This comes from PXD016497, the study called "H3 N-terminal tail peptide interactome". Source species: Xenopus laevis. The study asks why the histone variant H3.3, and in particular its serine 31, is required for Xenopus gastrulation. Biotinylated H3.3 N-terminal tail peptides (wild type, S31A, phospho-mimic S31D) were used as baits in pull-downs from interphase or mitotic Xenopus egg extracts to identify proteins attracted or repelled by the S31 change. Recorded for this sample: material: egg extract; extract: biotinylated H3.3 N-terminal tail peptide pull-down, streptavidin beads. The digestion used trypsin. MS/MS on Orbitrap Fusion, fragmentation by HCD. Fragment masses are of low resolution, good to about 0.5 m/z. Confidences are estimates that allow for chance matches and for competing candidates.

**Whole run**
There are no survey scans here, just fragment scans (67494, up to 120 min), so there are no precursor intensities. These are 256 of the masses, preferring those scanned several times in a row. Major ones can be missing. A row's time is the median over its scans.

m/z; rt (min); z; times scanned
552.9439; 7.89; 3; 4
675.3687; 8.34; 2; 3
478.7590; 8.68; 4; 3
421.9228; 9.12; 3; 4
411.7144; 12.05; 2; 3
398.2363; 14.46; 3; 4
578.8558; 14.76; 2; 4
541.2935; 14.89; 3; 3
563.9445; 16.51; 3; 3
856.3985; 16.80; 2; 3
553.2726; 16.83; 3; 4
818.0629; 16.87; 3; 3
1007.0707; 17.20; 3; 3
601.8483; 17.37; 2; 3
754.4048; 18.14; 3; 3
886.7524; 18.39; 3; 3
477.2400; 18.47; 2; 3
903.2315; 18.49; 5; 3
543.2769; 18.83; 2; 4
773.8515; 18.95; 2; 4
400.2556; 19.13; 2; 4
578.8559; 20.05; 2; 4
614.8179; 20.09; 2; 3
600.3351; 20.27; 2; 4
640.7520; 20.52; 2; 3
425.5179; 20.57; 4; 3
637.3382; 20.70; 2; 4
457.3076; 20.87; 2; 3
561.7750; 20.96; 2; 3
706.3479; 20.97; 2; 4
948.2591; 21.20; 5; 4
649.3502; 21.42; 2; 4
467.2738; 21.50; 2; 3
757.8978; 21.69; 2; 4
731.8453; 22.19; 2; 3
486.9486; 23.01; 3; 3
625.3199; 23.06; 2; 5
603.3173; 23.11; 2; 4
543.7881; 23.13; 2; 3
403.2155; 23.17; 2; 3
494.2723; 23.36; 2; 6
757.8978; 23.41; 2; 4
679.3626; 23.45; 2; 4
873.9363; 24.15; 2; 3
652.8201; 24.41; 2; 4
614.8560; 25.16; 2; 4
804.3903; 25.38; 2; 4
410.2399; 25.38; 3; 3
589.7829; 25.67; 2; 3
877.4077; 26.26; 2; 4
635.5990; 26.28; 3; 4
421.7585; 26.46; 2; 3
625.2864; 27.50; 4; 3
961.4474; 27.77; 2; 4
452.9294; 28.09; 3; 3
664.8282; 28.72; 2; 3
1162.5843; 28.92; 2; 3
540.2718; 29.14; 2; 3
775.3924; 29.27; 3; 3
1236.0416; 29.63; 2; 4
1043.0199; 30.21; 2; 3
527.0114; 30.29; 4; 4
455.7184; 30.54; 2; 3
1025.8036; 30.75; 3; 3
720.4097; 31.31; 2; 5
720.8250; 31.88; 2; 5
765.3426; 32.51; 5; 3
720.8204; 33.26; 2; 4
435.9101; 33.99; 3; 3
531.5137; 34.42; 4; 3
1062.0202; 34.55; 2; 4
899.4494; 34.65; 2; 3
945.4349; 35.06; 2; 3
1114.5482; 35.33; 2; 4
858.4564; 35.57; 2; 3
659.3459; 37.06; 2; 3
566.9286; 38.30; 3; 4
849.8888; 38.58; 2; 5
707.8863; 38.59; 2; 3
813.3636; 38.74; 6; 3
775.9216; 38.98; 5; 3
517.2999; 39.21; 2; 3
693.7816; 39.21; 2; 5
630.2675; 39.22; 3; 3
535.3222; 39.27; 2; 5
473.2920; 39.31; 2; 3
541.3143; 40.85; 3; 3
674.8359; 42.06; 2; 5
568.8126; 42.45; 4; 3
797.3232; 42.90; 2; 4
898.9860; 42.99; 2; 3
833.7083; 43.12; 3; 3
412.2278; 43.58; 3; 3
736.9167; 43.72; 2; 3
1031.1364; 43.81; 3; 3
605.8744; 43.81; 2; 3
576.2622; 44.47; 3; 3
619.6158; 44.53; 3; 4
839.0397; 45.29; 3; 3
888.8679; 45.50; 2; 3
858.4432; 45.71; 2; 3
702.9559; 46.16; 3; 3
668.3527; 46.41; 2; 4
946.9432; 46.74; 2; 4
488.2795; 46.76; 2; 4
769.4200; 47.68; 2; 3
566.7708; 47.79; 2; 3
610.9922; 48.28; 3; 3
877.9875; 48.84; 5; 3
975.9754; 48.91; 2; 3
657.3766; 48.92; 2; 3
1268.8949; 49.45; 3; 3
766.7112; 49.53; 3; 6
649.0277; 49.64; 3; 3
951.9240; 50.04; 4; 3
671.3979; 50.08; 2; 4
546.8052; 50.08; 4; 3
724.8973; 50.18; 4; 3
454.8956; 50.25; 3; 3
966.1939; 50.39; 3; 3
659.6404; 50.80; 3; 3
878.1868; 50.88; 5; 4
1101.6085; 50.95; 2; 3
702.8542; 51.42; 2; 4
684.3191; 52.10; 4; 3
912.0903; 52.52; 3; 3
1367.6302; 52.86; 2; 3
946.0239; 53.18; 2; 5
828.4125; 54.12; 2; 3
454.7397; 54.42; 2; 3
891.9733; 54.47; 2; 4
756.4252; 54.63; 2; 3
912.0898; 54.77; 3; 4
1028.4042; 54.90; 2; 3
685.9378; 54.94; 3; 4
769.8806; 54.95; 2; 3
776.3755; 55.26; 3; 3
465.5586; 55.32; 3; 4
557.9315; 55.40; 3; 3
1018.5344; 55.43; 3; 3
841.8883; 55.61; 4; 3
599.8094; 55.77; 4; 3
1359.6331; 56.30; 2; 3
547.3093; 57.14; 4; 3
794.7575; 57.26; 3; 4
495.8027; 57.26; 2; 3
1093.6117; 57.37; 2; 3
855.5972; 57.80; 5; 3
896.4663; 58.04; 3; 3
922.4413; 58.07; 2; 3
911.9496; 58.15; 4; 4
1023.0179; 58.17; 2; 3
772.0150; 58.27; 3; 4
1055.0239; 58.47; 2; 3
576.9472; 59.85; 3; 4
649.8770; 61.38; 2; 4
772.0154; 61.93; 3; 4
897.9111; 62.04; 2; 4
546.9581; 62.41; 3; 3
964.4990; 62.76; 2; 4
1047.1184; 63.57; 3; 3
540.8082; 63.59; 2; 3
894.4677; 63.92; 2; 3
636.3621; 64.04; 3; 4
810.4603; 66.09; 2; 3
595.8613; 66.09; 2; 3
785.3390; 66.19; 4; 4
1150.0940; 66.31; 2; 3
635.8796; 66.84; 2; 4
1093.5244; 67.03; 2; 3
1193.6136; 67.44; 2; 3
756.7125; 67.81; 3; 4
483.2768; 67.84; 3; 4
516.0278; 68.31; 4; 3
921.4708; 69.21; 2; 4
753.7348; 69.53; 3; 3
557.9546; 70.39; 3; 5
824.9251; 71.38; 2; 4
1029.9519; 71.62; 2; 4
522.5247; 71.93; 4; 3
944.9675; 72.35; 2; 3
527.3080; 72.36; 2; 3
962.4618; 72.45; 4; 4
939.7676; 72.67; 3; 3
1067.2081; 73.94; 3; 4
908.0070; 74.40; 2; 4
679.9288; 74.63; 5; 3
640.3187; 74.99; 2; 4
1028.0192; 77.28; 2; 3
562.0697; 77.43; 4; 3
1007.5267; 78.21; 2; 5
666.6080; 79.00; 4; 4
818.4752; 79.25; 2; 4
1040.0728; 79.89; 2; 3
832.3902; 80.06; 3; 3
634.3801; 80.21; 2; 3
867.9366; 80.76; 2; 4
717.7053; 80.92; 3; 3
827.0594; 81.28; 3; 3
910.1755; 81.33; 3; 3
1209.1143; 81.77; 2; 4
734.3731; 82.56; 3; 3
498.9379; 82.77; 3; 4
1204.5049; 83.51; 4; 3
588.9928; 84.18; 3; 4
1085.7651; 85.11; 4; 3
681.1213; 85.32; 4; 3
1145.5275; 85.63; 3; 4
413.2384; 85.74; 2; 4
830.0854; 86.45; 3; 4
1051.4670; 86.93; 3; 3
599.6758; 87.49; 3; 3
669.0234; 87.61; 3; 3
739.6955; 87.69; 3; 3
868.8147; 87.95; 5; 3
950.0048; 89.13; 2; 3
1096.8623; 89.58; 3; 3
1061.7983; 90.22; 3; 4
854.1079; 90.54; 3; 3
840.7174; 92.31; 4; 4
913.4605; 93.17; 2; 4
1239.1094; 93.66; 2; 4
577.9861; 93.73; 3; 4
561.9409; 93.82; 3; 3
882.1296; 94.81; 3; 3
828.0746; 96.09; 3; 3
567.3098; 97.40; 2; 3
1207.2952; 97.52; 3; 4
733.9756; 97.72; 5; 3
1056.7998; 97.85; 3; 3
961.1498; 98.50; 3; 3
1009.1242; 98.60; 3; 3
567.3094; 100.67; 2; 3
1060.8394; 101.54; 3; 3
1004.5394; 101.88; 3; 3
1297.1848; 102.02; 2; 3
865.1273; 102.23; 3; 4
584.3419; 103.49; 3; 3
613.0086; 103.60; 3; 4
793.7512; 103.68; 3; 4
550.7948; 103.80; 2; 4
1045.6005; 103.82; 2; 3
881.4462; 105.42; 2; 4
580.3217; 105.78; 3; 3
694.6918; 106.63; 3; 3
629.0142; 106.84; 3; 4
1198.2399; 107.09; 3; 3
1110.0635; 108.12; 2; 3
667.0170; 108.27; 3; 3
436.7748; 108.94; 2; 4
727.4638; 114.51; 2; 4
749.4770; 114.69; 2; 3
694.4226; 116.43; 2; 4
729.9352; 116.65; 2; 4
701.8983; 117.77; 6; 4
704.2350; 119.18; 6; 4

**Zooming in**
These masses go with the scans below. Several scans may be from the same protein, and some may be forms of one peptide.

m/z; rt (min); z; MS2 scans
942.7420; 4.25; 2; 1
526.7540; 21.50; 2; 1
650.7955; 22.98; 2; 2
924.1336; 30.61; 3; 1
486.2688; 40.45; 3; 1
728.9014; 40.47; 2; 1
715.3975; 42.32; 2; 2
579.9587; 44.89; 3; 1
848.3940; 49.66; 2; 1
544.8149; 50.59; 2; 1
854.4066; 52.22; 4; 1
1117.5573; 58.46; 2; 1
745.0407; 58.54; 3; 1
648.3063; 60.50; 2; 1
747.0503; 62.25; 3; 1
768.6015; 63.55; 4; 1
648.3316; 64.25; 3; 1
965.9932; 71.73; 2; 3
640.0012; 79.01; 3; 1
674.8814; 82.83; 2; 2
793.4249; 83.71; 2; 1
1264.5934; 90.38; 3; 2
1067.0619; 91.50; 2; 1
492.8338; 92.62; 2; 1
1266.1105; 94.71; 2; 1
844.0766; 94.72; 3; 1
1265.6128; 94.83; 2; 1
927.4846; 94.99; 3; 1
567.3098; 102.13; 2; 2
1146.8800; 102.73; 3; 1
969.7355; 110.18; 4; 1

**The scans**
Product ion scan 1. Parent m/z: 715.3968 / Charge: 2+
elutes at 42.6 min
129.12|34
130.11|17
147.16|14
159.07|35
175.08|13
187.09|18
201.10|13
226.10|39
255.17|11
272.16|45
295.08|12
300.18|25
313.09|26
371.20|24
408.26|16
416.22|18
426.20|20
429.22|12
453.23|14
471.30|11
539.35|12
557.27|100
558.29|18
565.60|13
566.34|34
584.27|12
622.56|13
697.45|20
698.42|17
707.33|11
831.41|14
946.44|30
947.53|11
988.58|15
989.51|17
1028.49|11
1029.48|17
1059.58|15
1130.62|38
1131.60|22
Ranked matches: {"WLAIDASARGEIK": "98%"}
From: Importin subunit beta (kpnb1, P52297)
Identified fragments: 147.16 is y_1; 831.41 is y_8; 416.22 is y_8++; 946.44 is y_9; 1059.58 is y_10; 1130.62 is y_11; 622.56 is y_12++; 300.18 is b_2; 371.20 is b_3; 129.12 is y_1-H2O; 429.22 is y_4-NH3; 584.27 is y_5-H2O; 272.16 is a_2; 947.53 is y_9 isotope; 1131.60 is y_11 isotope

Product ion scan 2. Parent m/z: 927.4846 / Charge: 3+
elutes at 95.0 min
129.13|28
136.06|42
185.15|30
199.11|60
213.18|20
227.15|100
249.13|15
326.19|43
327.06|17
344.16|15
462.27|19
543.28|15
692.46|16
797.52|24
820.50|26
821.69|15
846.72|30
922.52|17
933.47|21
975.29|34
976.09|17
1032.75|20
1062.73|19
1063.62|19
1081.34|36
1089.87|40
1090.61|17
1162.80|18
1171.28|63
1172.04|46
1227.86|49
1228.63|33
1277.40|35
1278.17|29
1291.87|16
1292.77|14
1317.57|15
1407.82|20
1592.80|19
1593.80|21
Ranked matches: {"LIVLYNDGAEVWDTKEIQMVSSLR at M+1": "98%"}
From: WD repeat-containing protein 11 (wdr11.L, A0A1L8FIZ6)
Identified fragments: 462.27 is y_4; 692.46 is y_6; 820.50 is y_7; 933.47 is y_8; 1062.73 is y_9; 1291.87 is y_11; 1592.80 is y_13; 846.72 is y_14++; 975.29 is y_17++; 1032.75 is y_18++; 1089.87 is y_19++; 1171.28 is y_20++; 1227.86 is y_21++; 1277.40 is y_22++; 227.15 is b_2; 326.19 is b_3; 543.28 is y_5-H2O; 199.11 is a_2; 136.06 is Y immonium; 821.69 is y_7 isotope; 1292.77 is y_11 isotope; 1593.80 is y_13 isotope

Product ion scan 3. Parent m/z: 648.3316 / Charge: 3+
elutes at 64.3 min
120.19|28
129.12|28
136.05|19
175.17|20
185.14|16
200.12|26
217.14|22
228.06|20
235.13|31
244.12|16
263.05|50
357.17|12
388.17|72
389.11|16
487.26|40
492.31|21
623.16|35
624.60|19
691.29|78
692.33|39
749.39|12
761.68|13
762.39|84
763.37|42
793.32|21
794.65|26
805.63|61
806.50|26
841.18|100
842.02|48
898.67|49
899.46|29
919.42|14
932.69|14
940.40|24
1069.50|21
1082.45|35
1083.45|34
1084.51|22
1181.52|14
Ranked matches: {"FDASYDRGVAVAGFVGVGR": "99%"}
From: peptidylprolyl isomerase (fkbp10.L, Q9I8P8)
Identified fragments: 175.17 is y_1; 388.17 is y_4; 487.26 is y_5; 244.12 is y_5++; 691.29 is y_7; 762.39 is y_8; 623.16 is y_13++; 761.68 is y_15++; 805.63 is y_16++; 841.18 is y_17++; 898.67 is y_18++; 263.05 is b_2; 1082.45 is b_10; 1181.52 is b_11; 235.13 is a_2; 136.05 is Y immonium; 389.11 is y_4 isotope; 692.33 is y_7 isotope; 763.37 is y_8 isotope

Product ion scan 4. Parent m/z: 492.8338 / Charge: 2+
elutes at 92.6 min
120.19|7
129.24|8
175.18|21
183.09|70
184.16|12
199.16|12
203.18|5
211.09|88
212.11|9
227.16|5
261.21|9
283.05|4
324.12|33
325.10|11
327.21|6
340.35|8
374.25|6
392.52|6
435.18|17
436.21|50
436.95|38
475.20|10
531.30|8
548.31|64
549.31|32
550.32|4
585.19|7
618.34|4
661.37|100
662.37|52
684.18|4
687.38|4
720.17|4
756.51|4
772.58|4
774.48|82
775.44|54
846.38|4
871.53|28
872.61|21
Ranked matches: {"IPLLILFR": "99%"}
From: Exportin-5-like isoform X1 (LOC108717377, A0A8J1KV69)
Identified fragments: 175.18 is y_1; 435.18 is y_3; 548.31 is y_4; 661.37 is y_5; 774.48 is y_6; 871.53 is y_7; 436.21 is y_7++; 211.09 is b_2; 324.12 is b_3; 550.32 is b_5; 531.30 is y_4-NH3; 756.51 is y_6-H2O; 183.09 is a_2; 120.19 is F immonium; 662.37 is y_5 isotope

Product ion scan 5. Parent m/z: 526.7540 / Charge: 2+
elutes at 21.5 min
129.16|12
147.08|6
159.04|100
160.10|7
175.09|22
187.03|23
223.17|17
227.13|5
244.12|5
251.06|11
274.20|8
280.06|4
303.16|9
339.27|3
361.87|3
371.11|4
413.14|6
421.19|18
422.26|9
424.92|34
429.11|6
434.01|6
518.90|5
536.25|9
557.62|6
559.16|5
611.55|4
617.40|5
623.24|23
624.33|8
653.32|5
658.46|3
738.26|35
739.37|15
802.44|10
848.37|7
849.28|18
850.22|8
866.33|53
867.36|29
Ranked matches: {"SVQDSDFVR": "99%"}
From: peptidylprolyl isomerase (fkbp10.L, Q9I8P8)
Identified fragments: 175.09 is y_1; 274.20 is y_2; 421.19 is y_3; 536.25 is y_4; 623.24 is y_5; 738.26 is y_6; 866.33 is y_7; 187.03 is b_2; 303.16 is y_5-H2O++; 848.37 is y_7-H2O; 849.28 is y_7-NH3; 424.92 is y_7-H2O++; 413.14 is b_4-NH3; 159.04 is a_2; 624.33 is y_5 isotope; 739.37 is y_6 isotope; 850.22 is y_7-NH3 isotope; 867.36 is y_7 isotope

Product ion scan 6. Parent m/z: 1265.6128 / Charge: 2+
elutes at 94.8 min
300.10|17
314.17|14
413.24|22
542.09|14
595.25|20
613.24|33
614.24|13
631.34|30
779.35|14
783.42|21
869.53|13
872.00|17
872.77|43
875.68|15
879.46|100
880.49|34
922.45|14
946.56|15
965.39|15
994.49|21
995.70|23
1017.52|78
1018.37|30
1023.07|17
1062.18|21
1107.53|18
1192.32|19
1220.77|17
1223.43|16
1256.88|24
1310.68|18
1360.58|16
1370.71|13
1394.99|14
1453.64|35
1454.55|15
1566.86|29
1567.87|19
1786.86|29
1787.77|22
Ranked matches: {"ESTLEAIGYICQDIDPEQLQHK": "90%"}
From: Importin subunit beta (kpnb1, P52297)
Identified fragments: 879.46 is y_7; 994.49 is y_8; 1107.53 is y_9; 1453.64 is y_12; 1566.86 is y_13; 1786.86 is y_15; 631.34 is b_6; 300.10 is b_3-H2O; 413.24 is b_4-H2O; 613.24 is b_6-H2O; 783.42 is b_8-H2O; 946.56 is b_9-H2O; 1256.88 is precursor-H2O++; 614.24 is b_6-H2O isotope; 880.49 is y_7 isotope; 1454.55 is y_12 isotope; 1567.87 is y_13 isotope; 1787.77 is y_15 isotope

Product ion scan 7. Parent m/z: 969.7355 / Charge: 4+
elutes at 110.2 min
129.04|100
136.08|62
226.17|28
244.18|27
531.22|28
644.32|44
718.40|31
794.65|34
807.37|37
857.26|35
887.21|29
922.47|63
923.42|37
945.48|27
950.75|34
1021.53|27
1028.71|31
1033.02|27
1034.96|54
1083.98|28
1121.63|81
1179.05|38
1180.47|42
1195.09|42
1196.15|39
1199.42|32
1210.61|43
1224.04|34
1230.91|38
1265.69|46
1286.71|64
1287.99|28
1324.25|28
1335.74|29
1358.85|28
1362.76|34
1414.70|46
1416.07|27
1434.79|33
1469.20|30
Ranked matches: {"KYLDVVLNTLQQASQAQVDKSDYDMVDYLNELR at M+1": "98%"}
From: Importin subunit beta (kpnb1, P52297)
Identified fragments: 531.22 is y_4; 644.32 is y_5; 807.37 is y_6; 922.47 is y_7; 1021.53 is y_8; 1195.09 is y_20++; 1230.91 is y_21++; 1358.85 is y_23++; 718.40 is b_6; 945.48 is b_8; 1287.99 is b_11; 887.21 is b_16++; 950.75 is b_17++; 136.08 is Y immonium; 923.42 is y_7 isotope

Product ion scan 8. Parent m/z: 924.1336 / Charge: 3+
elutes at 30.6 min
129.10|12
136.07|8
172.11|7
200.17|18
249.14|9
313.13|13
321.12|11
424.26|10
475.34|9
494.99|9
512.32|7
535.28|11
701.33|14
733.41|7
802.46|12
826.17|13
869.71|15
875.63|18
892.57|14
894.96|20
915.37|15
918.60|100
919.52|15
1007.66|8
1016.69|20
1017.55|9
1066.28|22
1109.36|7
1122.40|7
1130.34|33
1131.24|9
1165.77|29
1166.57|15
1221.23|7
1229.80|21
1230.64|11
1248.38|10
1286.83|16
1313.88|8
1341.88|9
Ranked matches: {"QALQAQVDSLRAEKETAETPEQEAK": "90%"}
From: Glucosidase 2 subunit beta (prkcsh.L, Q6AZH1)
Identified fragments: 475.34 is y_4; 701.33 is y_6; 802.46 is y_7; 915.37 is y_16++; 1016.69 is y_18++; 1066.28 is y_19++; 1130.34 is y_20++; 1165.77 is y_21++; 1229.80 is y_22++; 200.17 is b_2; 313.13 is b_3; 512.32 is b_5; 129.10 is y_1-H2O; 1007.66 is y_18-H2O++; 424.26 is b_4-NH3; 172.11 is a_2; 875.63 is b_24+++ or y_24-H2O+++; 918.60 is precursor-H2O+++

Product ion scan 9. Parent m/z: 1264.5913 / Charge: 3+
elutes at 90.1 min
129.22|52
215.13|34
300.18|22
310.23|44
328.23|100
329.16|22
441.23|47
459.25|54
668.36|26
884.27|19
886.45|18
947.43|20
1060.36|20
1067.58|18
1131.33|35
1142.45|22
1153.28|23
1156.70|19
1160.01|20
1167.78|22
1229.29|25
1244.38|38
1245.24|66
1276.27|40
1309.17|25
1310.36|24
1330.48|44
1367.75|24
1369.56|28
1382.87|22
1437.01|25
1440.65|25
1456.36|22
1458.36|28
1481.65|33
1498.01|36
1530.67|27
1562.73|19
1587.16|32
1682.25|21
Ranked matches: not identified

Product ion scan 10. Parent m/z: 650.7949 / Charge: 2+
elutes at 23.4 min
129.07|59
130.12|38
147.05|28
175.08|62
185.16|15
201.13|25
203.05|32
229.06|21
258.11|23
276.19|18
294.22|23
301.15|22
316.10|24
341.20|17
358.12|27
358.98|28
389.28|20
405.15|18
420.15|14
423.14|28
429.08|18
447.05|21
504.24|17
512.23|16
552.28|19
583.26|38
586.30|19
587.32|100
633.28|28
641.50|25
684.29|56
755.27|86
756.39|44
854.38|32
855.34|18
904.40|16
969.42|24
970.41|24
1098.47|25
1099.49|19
Ranked matches: {"MAEDVATASSYR": "99%"}
From: Aminopeptidase B (XELAEV_18012237mg, A0A974HXY5)
Identified fragments: 512.23 is y_4; 583.26 is y_5; 684.29 is y_6; 755.27 is y_7; 854.38 is y_8; 969.42 is y_9; 1098.47 is y_10; 203.05 is b_2; 447.05 is b_4; 185.16 is b_2-H2O; 429.08 is b_4-H2O; 175.08 is y_1 or a_2; 756.39 is y_7 isotope; 855.34 is y_8 isotope; 1099.49 is y_10 isotope

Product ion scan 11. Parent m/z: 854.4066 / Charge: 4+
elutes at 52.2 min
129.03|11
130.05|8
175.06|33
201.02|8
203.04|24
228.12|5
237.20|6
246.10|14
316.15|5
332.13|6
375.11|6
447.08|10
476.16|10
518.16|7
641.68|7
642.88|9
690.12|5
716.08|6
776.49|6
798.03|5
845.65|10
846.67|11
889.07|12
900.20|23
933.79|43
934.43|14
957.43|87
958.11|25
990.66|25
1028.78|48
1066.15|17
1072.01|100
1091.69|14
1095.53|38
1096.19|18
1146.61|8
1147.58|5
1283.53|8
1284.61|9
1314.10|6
Ranked matches: {"MAEDVATASSYREVQPQHMHLELTVDTEAR": "99%"}
From: Aminopeptidase B (XELAEV_18012237mg, A0A974HXY5)
Identified fragments: 175.06 is y_1; 246.10 is y_2; 375.11 is y_3; 476.16 is y_4; 1146.61 is y_10; 1283.53 is y_11; 776.49 is y_13++; 889.07 is y_15++; 1314.10 is y_22++; 933.79 is y_24+++; 957.43 is y_25+++; 1028.78 is y_27+++; 1095.53 is y_29+++; 203.04 is b_2; 332.13 is b_3; 447.08 is b_4; 641.68 is b_12++; 228.12 is y_2-H2O; 518.16 is a_5; 1147.58 is y_10 isotope

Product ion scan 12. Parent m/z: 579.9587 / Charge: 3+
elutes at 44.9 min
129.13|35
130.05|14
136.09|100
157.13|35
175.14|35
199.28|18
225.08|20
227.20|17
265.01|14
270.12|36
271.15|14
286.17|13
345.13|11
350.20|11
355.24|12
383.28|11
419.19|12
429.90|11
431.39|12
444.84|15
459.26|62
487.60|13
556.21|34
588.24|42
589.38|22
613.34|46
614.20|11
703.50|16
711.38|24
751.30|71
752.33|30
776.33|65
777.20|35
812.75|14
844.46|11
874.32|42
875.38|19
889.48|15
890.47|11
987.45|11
Ranked matches: {"LPAHYEYLYENGIR": "99%"}
From: Dual specificity protein phosphatase 23 (dusp23.L, Q5U573)
Identified fragments: 175.14 is y_1; 345.13 is y_3; 459.26 is y_4; 588.24 is y_5; 751.30 is y_6; 812.75 is y_13++; 419.19 is b_4; 711.38 is b_6; 874.32 is b_7; 987.45 is b_8; 157.13 is y_1-H2O; 270.12 is y_2-H2O; 136.09 is Y immonium; 752.33 is y_6 isotope; 875.38 is b_7 isotope

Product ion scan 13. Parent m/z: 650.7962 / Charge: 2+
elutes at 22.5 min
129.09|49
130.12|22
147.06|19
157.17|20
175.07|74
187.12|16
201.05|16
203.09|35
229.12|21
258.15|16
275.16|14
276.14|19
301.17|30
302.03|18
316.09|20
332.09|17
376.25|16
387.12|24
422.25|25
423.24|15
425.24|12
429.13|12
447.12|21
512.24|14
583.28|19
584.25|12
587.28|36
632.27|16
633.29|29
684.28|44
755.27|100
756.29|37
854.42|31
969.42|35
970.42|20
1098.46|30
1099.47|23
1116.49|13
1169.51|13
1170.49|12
Same precursor as scan 10. Shared peaks include that scan's b_4, y_4, y_5, y_6, y_7, y_8, y_9 and y_10.
Ranked matches: {"MAEDVATASSYR": "99%"}
From: Aminopeptidase B (XELAEV_18012237mg, A0A974HXY5)
Identified fragments: 425.24 is y_3; 512.24 is y_4; 583.28 is y_5; 684.28 is y_6; 755.27 is y_7; 854.42 is y_8; 969.42 is y_9; 1098.46 is y_10; 1169.51 is y_11; 203.09 is b_2; 332.09 is b_3; 447.12 is b_4; 429.13 is b_4-H2O; 175.07 is y_1 or a_2; 756.29 is y_7 isotope; 970.42 is y_9 isotope; 1099.47 is y_10 isotope; 1170.49 is y_11 isotope

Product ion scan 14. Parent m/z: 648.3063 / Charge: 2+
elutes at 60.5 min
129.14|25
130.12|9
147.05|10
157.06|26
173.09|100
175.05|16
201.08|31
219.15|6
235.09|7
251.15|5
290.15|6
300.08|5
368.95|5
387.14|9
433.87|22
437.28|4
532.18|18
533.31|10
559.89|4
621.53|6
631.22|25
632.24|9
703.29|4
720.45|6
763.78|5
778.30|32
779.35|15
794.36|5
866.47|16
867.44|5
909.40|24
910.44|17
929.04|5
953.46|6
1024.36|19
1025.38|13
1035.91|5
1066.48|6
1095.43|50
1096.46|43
Ranked matches: {"SIADMFVNQDR": "99%"}
From: peptidylprolyl isomerase (fkbp10.L, Q9I8P8)
Identified fragments: 175.05 is y_1; 290.15 is y_2; 532.18 is y_4; 631.22 is y_5; 778.30 is y_6; 909.40 is y_7; 1024.36 is y_8; 1095.43 is y_9; 201.08 is b_2; 387.14 is b_4; 157.06 is y_1-H2O; 173.09 is a_2; 632.24 is y_5 isotope; 779.35 is y_6 isotope; 910.44 is y_7 isotope; 1025.38 is y_8 isotope; 1096.46 is y_9 isotope

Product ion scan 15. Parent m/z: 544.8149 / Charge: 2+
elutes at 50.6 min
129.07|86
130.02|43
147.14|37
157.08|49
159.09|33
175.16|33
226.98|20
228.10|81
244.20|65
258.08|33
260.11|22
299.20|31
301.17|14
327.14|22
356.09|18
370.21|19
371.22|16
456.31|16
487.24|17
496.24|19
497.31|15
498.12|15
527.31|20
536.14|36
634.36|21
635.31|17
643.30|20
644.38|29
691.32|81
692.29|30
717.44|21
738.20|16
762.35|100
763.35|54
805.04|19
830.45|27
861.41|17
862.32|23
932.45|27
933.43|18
Against scan 3, the neutral mass is about 854.36 Da lighter. Shared peaks include scan 3's y_1, y_5, y_7 and y_8. Shifted by that mass: that scan's b_10 to 228.10 (b_3 here), b_11 to 327.14 (b_4 here).
Ranked matches: {"GVAVAGFVGVGR": "99%"}
From: peptidylprolyl isomerase (fkbp10.L, Q9I8P8)
Identified fragments: 175.16 is y_1; 487.24 is y_5; 634.36 is y_6; 691.32 is y_7; 762.35 is y_8; 861.41 is y_9; 932.45 is y_10; 157.08 is b_2; 228.10 is b_3; 327.14 is b_4; 129.07 is a_2; 299.20 is a_4; 370.21 is a_5 or y_4-H2O; 536.14 is precursor-H2O++; 692.29 is y_7 isotope; 763.35 is y_8 isotope; 933.43 is y_10 isotope

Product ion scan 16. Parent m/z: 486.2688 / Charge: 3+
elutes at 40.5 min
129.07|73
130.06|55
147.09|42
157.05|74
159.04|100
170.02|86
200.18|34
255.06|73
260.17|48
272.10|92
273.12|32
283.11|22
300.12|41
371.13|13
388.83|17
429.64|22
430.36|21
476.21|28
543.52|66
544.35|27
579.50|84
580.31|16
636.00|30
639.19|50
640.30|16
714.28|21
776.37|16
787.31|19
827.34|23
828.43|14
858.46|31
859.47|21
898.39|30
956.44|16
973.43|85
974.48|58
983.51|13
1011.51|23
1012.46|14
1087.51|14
Ranked matches: {"WLAIDANARGEIK": "99%"}
From: a variant or close relative of Importin subunit beta (kpnb1, P52297)
Identified fragments: 147.09 is y_1; 260.17 is y_2; 787.31 is y_7; 858.46 is y_8; 429.64 is y_8++; 973.43 is y_9; 543.52 is y_10++; 579.50 is y_11++; 636.00 is y_12++; 300.12 is b_2; 371.13 is b_3; 1011.51 is b_9; 129.07 is y_1-H2O; 956.44 is y_9-NH3; 283.11 is b_2-NH3; 272.10 is a_2; 159.04 is W immonium; 859.47 is y_8 isotope; 974.48 is y_9 isotope; 1012.46 is b_9 isotope

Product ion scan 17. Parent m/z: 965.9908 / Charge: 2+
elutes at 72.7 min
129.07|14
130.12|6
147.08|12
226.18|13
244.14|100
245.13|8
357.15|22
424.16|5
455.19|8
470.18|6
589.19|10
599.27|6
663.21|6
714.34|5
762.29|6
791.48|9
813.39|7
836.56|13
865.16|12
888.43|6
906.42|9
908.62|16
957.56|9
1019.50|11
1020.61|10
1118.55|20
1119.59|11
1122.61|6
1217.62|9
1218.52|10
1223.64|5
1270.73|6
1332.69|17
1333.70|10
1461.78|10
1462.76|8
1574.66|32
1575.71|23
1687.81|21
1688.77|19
Ranked matches: {"DSGPLEDVVIDRYDIPK": "99%"}
From: peptidylprolyl isomerase (fkbp10.L, Q9I8P8)
Identified fragments: 147.08 is y_1; 244.14 is y_2; 791.48 is y_6; 906.42 is y_7; 1019.50 is y_8; 1118.55 is y_9; 1217.62 is y_10; 1332.69 is y_11; 1461.78 is y_12; 836.56 is y_14++; 865.16 is y_15++; 908.62 is y_16++; 470.18 is b_5; 599.27 is b_6; 714.34 is b_7; 813.39 is b_8; 1687.81 is b_15; 129.07 is y_1-H2O; 226.18 is y_2-H2O; 455.19 is y_4-NH3; 888.43 is y_7-H2O; 1122.61 is b_11-H2O; 357.15 is b_4 or y_3; 1574.66 is b_14 or y_13; 1119.59 is y_9 isotope; 1333.70 is y_11 isotope; 1462.76 is y_12 isotope; 1688.77 is b_15 isotope

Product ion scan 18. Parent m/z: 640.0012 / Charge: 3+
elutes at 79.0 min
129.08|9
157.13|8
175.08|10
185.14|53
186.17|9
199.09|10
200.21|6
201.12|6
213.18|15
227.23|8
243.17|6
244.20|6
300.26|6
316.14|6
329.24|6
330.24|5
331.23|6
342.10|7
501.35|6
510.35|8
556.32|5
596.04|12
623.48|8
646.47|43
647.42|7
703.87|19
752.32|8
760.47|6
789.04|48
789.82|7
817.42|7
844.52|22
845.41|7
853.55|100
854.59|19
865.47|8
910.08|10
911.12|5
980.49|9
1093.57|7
Ranked matches: {"VIEGLDTGLLGMCVGERR": "99%"}
From: peptidylprolyl isomerase (fkbp10.L, Q9I8P8)
Identified fragments: 175.08 is y_1; 331.23 is y_2; 596.04 is y_11++; 646.47 is y_12++; 703.87 is y_13++; 760.47 is y_14++; 789.04 is y_15++; 853.55 is y_16++; 910.08 is y_17++; 213.18 is b_2; 342.10 is b_3; 844.52 is y_16-H2O++; 185.14 is a_2

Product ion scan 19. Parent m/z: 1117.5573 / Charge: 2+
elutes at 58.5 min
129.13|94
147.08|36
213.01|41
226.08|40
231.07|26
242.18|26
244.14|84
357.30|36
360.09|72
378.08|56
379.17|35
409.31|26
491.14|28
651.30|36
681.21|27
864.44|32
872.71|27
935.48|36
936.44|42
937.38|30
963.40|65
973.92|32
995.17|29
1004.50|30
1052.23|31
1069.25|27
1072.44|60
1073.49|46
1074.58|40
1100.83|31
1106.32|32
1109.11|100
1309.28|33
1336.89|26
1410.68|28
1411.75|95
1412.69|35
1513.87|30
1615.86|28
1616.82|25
Ranked matches: {"ETFIQTCPQLHANVQNYVK at M+1": "95%"}
From: Aminopeptidase B (XELAEV_18012237mg, A0A974HXY5)
Identified fragments: 147.08 is y_1; 409.31 is y_3; 651.30 is y_5; 864.44 is y_7; 935.48 is y_8; 1072.44 is y_9; 1410.68 is y_12; 1513.87 is y_13; 231.07 is b_2; 378.08 is b_3; 491.14 is b_4; 129.13 is y_1-H2O; 213.01 is b_2-H2O; 360.09 is b_3-H2O; 1073.49 is y_9 isotope

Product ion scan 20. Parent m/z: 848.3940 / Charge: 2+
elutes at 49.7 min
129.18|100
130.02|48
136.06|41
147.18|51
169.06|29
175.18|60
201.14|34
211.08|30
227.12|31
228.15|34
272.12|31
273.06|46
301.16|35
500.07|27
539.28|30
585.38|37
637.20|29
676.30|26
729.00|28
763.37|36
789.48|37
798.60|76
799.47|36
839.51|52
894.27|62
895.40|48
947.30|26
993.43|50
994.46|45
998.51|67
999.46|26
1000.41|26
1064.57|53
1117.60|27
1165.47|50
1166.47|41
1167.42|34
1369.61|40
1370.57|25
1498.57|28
Ranked matches: {"VPEGFTAVMSANNSDR at M+1": "99%"}
From: Aminopeptidase B (XELAEV_18012237mg, A0A974HXY5)
Identified fragments: 175.18 is y_1; 676.30 is y_6; 763.37 is y_7; 894.27 is y_8; 993.43 is y_9; 1064.57 is y_10; 1165.47 is y_11; 1369.61 is y_13; 1498.57 is y_14; 798.60 is y_15++; 169.06 is a_2; 1166.47 is y_11 isotope; 1370.57 is y_13 isotope

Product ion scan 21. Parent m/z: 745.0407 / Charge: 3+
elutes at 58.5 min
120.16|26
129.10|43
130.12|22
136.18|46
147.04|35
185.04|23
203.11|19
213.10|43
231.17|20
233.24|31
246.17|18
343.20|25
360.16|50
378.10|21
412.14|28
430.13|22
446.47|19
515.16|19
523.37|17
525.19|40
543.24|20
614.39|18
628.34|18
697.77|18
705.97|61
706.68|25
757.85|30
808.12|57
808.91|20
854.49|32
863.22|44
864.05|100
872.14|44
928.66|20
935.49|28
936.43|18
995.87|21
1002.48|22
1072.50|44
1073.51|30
Ranked matches: {"ETFIQTCPQLHANVQNYVK": "99%"}
From: Aminopeptidase B (XELAEV_18012237mg, A0A974HXY5)
Identified fragments: 147.04 is y_1; 246.17 is y_2; 523.37 is y_4; 935.49 is y_8; 1072.50 is y_9; 705.97 is y_12++; 757.85 is y_13++; 808.12 is y_14++; 872.14 is y_15++; 928.66 is y_16++; 1002.48 is y_17++; 231.17 is b_2; 378.10 is b_3; 412.14 is b_7++; 525.19 is b_9++; 129.10 is y_1-H2O; 213.10 is b_2-H2O; 360.16 is b_3-H2O; 203.11 is a_2; 120.16 is F immonium; 136.18 is Y immonium; 936.43 is y_8 isotope; 1073.51 is y_9 isotope

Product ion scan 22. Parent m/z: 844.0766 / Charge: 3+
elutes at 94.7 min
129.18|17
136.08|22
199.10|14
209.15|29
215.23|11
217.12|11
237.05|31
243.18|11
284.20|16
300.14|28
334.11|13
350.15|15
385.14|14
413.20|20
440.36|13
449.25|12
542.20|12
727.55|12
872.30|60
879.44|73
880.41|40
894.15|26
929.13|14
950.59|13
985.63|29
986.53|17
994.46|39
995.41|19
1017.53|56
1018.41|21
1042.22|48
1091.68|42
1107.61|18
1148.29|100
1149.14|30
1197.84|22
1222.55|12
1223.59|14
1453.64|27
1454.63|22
Same neutral mass as scan 6, at another charge and at about the same time. Shared peaks include scan 6's y_7, y_8, y_9 and y_12.
Ranked matches: {"ESTLEAIGYICQDIDPEQLQHK": "90%"}
From: Importin subunit beta (kpnb1, P52297)
Identified fragments: 284.20 is y_2; 879.44 is y_7; 440.36 is y_7++; 994.46 is y_8; 1107.61 is y_9; 1222.55 is y_10; 1453.64 is y_12; 727.55 is y_12++; 894.15 is y_15++; 950.59 is y_16++; 217.12 is b_2; 129.18 is y_1-H2O; 199.10 is b_2-H2O; 300.14 is b_3-H2O; 413.20 is b_4-H2O; 542.20 is b_5-H2O; 136.08 is Y immonium; 880.41 is y_7 isotope; 995.41 is y_8 isotope; 1454.63 is y_12 isotope

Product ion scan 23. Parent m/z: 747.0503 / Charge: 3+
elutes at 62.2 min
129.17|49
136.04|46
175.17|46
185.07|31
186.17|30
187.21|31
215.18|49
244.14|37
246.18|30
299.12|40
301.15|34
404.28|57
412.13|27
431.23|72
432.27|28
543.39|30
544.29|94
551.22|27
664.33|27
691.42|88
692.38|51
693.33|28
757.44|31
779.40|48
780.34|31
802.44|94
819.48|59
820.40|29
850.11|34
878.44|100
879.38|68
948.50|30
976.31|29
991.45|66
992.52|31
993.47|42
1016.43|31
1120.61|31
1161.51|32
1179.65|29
Ranked matches: unidentified

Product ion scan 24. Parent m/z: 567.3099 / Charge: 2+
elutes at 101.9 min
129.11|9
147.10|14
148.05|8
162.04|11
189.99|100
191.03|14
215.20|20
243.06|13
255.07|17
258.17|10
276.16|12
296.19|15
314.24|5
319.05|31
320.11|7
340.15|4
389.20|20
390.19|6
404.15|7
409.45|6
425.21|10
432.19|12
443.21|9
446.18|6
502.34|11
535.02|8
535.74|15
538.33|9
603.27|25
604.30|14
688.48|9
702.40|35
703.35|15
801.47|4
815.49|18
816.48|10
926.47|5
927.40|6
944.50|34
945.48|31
Ranked matches: {"(+42.01)-M(+15.99)ELVTILEK": "99%"}
From: Importin subunit beta (kpnb1, P52297)
Identified fragments: 147.10 is y_1; 276.16 is y_2; 389.20 is y_3; 502.34 is y_4; 603.27 is y_5; 702.40 is y_6; 815.49 is y_7; 944.50 is y_8; 189.99 is b_1; 319.05 is b_2; 432.19 is b_3; 129.11 is y_1-H2O; 258.17 is y_2-H2O; 926.47 is y_8-H2O; 927.40 is y_8-NH3; 162.04 is a_1; 404.15 is a_3; 390.19 is y_3 isotope; 703.35 is y_6 isotope; 816.48 is y_7 isotope

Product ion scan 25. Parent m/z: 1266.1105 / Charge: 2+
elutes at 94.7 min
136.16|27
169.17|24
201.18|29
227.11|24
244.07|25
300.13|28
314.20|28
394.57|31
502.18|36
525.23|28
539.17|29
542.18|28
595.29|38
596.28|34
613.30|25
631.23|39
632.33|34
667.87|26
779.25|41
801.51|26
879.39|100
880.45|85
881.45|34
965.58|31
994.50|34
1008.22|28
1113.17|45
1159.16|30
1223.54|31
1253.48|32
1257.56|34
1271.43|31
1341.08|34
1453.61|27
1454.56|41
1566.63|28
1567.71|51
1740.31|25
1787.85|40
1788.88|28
Ranked matches: {"ESTLEAIGYICQDIDPEQLQHK at M+1": "70%", "ESTLEAIGYICQ(+0.98)DIDPEQLQHK": "10%", "ESTLEAIGYICQDIDPEQ(+0.98)LQHK": "5%"}
The 1 Da shift has two readings: isotope or deamidation.
From: Importin subunit beta (kpnb1, P52297)
Identified fragments (best match): 525.23 is y_4; 879.39 is y_7; 994.50 is y_8; 1453.61 is y_12; 1566.63 is y_13; 631.23 is b_6; 801.51 is b_8; 300.13 is b_3-H2O; 542.18 is b_5-H2O; 613.30 is b_6-H2O; 1257.56 is precursor-NH3++; 136.16 is Y immonium

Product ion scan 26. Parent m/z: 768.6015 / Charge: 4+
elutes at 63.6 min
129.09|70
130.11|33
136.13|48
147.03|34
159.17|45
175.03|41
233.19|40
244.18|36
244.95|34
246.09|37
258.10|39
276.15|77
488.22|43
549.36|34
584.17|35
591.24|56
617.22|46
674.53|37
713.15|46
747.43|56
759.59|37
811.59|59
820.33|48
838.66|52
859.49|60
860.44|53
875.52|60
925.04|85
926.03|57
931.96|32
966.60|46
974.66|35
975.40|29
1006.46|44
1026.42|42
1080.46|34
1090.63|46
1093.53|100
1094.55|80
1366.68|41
Ranked matches: {"ANFDKESERHYIMQVVCEATQCPDTR at M+1": "90%"}
From: Importin subunit beta (kpnb1, P52297)
Identified fragments: 175.03 is y_1; 276.15 is y_2; 488.22 is y_4; 591.24 is y_5; 820.33 is y_7; 811.59 is b_13++; 875.52 is b_14++; 584.17 is b_14+++; 925.04 is b_15++; 617.22 is b_15+++; 974.66 is b_16++; 1026.42 is b_17++; 1090.63 is b_18++; 136.13 is Y immonium

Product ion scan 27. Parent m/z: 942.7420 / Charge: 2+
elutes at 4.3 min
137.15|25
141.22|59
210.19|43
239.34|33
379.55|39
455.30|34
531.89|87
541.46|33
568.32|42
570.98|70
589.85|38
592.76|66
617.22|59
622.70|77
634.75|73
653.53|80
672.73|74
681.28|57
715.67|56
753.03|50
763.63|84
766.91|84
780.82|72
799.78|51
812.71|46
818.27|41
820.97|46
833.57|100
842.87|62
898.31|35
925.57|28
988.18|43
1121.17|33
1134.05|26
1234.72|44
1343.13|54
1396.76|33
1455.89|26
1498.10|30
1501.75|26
Ranked matches: no confident match

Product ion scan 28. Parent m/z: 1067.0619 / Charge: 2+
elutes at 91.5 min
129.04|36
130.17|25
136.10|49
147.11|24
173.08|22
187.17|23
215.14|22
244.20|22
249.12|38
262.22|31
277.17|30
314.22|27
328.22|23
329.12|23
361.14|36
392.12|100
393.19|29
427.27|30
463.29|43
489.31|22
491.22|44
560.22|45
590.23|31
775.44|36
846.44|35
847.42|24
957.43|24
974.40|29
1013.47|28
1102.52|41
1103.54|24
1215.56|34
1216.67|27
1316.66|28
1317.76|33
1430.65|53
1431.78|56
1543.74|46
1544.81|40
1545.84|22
Ranked matches: {"YLDVVLNTLQQASQAQVDK": "99%"}
From: Importin subunit beta (kpnb1, P52297)
Identified fragments: 147.11 is y_1; 262.22 is y_2; 361.14 is y_3; 489.31 is y_4; 560.22 is y_5; 775.44 is y_7; 846.44 is y_8; 974.40 is y_9; 1102.52 is y_10; 1215.56 is y_11; 1316.66 is y_12; 1430.65 is y_13; 1543.74 is y_14; 277.17 is b_2; 392.12 is b_3; 491.22 is b_4; 590.23 is b_5; 129.04 is y_1-H2O; 957.43 is y_9-NH3; 1013.47 is b_9-H2O; 249.12 is a_2; 393.19 is b_3 isotope; 847.42 is y_8 isotope; 1103.54 is y_10 isotope; 1216.67 is y_11 isotope; 1431.78 is y_13 isotope; 1544.81 is y_14 isotope

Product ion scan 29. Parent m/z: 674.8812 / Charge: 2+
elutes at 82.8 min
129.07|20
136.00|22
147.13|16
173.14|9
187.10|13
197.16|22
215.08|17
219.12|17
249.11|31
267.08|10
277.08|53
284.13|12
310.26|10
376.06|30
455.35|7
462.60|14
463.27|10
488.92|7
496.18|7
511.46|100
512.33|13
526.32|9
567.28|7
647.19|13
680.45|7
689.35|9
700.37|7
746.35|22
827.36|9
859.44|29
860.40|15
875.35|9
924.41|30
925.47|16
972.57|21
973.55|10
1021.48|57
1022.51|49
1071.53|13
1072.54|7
Ranked matches: {"ITIPPFLAYGEK": "99%"}
From: peptidylprolyl isomerase (fkbp10.L, Q9I8P8)
Identified fragments: 147.13 is y_1; 496.18 is y_4; 567.28 is y_5; 680.45 is y_6; 827.36 is y_7; 924.41 is y_8; 462.60 is y_8++; 1021.48 is y_9; 511.46 is y_9++; 215.08 is b_2; 129.07 is y_1-H2O; 197.16 is b_2-H2O; 310.26 is b_3-H2O; 187.10 is a_2; 136.00 is Y immonium; 925.47 is y_8 isotope

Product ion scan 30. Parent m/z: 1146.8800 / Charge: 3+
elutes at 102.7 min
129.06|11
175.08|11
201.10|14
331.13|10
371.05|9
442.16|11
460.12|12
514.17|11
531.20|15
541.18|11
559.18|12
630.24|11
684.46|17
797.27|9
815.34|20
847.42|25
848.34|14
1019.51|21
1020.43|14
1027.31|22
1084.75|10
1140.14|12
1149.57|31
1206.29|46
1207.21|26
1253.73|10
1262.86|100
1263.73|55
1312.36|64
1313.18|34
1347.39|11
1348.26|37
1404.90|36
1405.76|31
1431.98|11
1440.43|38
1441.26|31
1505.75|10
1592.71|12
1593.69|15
Ranked matches: unidentified

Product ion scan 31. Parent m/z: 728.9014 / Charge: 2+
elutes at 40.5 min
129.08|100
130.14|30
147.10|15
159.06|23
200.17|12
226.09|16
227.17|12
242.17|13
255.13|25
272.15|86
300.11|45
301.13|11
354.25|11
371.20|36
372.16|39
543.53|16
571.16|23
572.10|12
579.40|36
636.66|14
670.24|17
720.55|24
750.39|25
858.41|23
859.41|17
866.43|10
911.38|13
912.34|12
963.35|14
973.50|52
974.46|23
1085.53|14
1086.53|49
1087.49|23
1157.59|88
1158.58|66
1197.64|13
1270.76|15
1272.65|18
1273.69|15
The same neutral mass as scan 16, in a different charge state and at about the same time. The peaks in common include that scan's b_2, b_3, y_1, y_8, y_9 and y_11++.
Ranked matches: {"WLAIDANARGEIK": "99%"}
From: a variant or close relative of Importin subunit beta (kpnb1, P52297)
Identified fragments: 147.10 is y_1; 858.41 is y_8; 973.50 is y_9; 1086.53 is y_10; 1157.59 is y_11; 579.40 is y_11++; 1270.76 is y_12; 300.11 is b_2; 371.20 is b_3; 670.24 is b_6; 1197.64 is b_11; 129.08 is y_1-H2O; 242.17 is y_2-H2O; 372.16 is y_3-NH3; 272.15 is a_2; 974.46 is y_9 isotope; 1087.49 is y_10 isotope; 1158.58 is y_11 isotope

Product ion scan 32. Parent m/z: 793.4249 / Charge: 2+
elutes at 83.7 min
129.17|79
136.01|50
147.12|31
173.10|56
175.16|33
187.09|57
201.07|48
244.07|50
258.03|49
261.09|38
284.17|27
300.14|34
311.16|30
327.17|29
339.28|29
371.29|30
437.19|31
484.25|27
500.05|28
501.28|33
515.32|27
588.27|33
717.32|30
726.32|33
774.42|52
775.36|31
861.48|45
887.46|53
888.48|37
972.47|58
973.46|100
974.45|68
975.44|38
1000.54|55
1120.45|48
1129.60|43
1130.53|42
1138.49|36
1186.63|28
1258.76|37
Ranked matches: {"AGEAGAELLADLQSIK": "99%"}
From: WD repeat-containing protein 11 (wdr11.L, A0A1L8FIZ6)
Identified fragments: 147.12 is y_1; 588.27 is y_5; 774.42 is y_7; 887.46 is y_8; 1000.54 is y_9; 501.28 is y_9++; 1129.60 is y_10; 129.17 is b_2; 258.03 is b_3; 311.16 is b_4-H2O; 775.36 is y_7 isotope; 888.48 is y_8 isotope

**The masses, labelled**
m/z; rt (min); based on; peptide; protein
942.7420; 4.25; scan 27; no label; -
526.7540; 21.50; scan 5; SVQDSDFVR; fkbp10.L
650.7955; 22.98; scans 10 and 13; MAEDVATASSYR; Aminopeptidase B (A0A974HXY5)
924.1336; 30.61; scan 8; QALQAQVDSLRAEKETAETPEQEAK; prkcsh.L
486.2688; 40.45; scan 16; WLAIDANARGEIK; a variant or close relative of kpnb1
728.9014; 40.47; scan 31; WLAIDANARGEIK; a variant or close relative of kpnb1
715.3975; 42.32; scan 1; WLAIDASARGEIK; kpnb1
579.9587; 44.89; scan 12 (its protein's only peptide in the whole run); LPAHYEYLYENGIR; dusp23.L (rests on one peptide)
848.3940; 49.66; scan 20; VPEGFTAVMSANNSDR at M+1; Aminopeptidase B (A0A974HXY5)
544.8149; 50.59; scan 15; GVAVAGFVGVGR; fkbp10.L
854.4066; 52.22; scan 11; MAEDVATASSYREVQPQHMHLELTVDTEAR; Aminopeptidase B (A0A974HXY5)
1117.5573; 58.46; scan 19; ETFIQTCPQLHANVQNYVK at M+1; Aminopeptidase B (A0A974HXY5)
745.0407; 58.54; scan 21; ETFIQTCPQLHANVQNYVK; Aminopeptidase B (A0A974HXY5)
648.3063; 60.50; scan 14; SIADMFVNQDR; fkbp10.L
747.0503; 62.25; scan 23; no label; -
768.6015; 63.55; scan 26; ANFDKESERHYIMQVVCEATQCPDTR at M+1; kpnb1
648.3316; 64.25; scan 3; FDASYDRGVAVAGFVGVGR; fkbp10.L
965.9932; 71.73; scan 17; DSGPLEDVVIDRYDIPK; fkbp10.L
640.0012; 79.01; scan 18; VIEGLDTGLLGMCVGERR; fkbp10.L
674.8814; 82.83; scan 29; ITIPPFLAYGEK; fkbp10.L
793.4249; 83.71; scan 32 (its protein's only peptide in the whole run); AGEAGAELLADLQSIK; wdr11.L (rests on one peptide)
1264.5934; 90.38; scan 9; no label; -
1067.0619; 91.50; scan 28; YLDVVLNTLQQASQAQVDK; kpnb1
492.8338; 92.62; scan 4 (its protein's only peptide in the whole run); IPLLILFR; Exportin-5-like isoform X1 (A0A8J1KV69) (rests on one peptide)
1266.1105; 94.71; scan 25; ESTLEAIGYICQDIDPEQLQHK at M+1 (uncertain); kpnb1
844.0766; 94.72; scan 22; ESTLEAIGYICQDIDPEQLQHK; kpnb1
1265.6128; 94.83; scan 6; ESTLEAIGYICQDIDPEQLQHK; kpnb1
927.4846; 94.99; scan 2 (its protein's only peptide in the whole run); LIVLYNDGAEVWDTKEIQMVSSLR at M+1; wdr11.L (rests on one peptide)
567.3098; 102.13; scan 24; (+42.01)-M(+15.99)ELVTILEK; kpnb1
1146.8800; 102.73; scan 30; no label; -
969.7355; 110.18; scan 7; KYLDVVLNTLQQASQAQVDKSDYDMVDYLNELR at M+1; kpnb1

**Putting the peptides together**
- Scans 1, 6, 7, 16, 22, 24, 25, 26, 28 and 31: 7 peptides of Importin subunit beta (kpnb1, P52297) or of its close relatives.
- Scans 2 and 32: 2 peptides of WD repeat-containing protein 11 (wdr11.L, A0A1L8FIZ6). These scans cover residues 767-790 and 1194-1209 of its 1214 residues.
- Scans 3, 5, 14, 15, 17, 18 and 29: 7 peptides of peptidylprolyl isomerase (fkbp10.L, Q9I8P8). These scans cover residues 20-36, 62-80, 153-161, 212-223, 417-434 and 528-538 of its 564 residues.
- Scans 10, 11, 13, 19, 20 and 21: 4 peptides of Aminopeptidase B (XELAEV_18012237mg, A0A974HXY5). These scans cover residues 7-36, 169-184 and 595-613 of its 618 residues.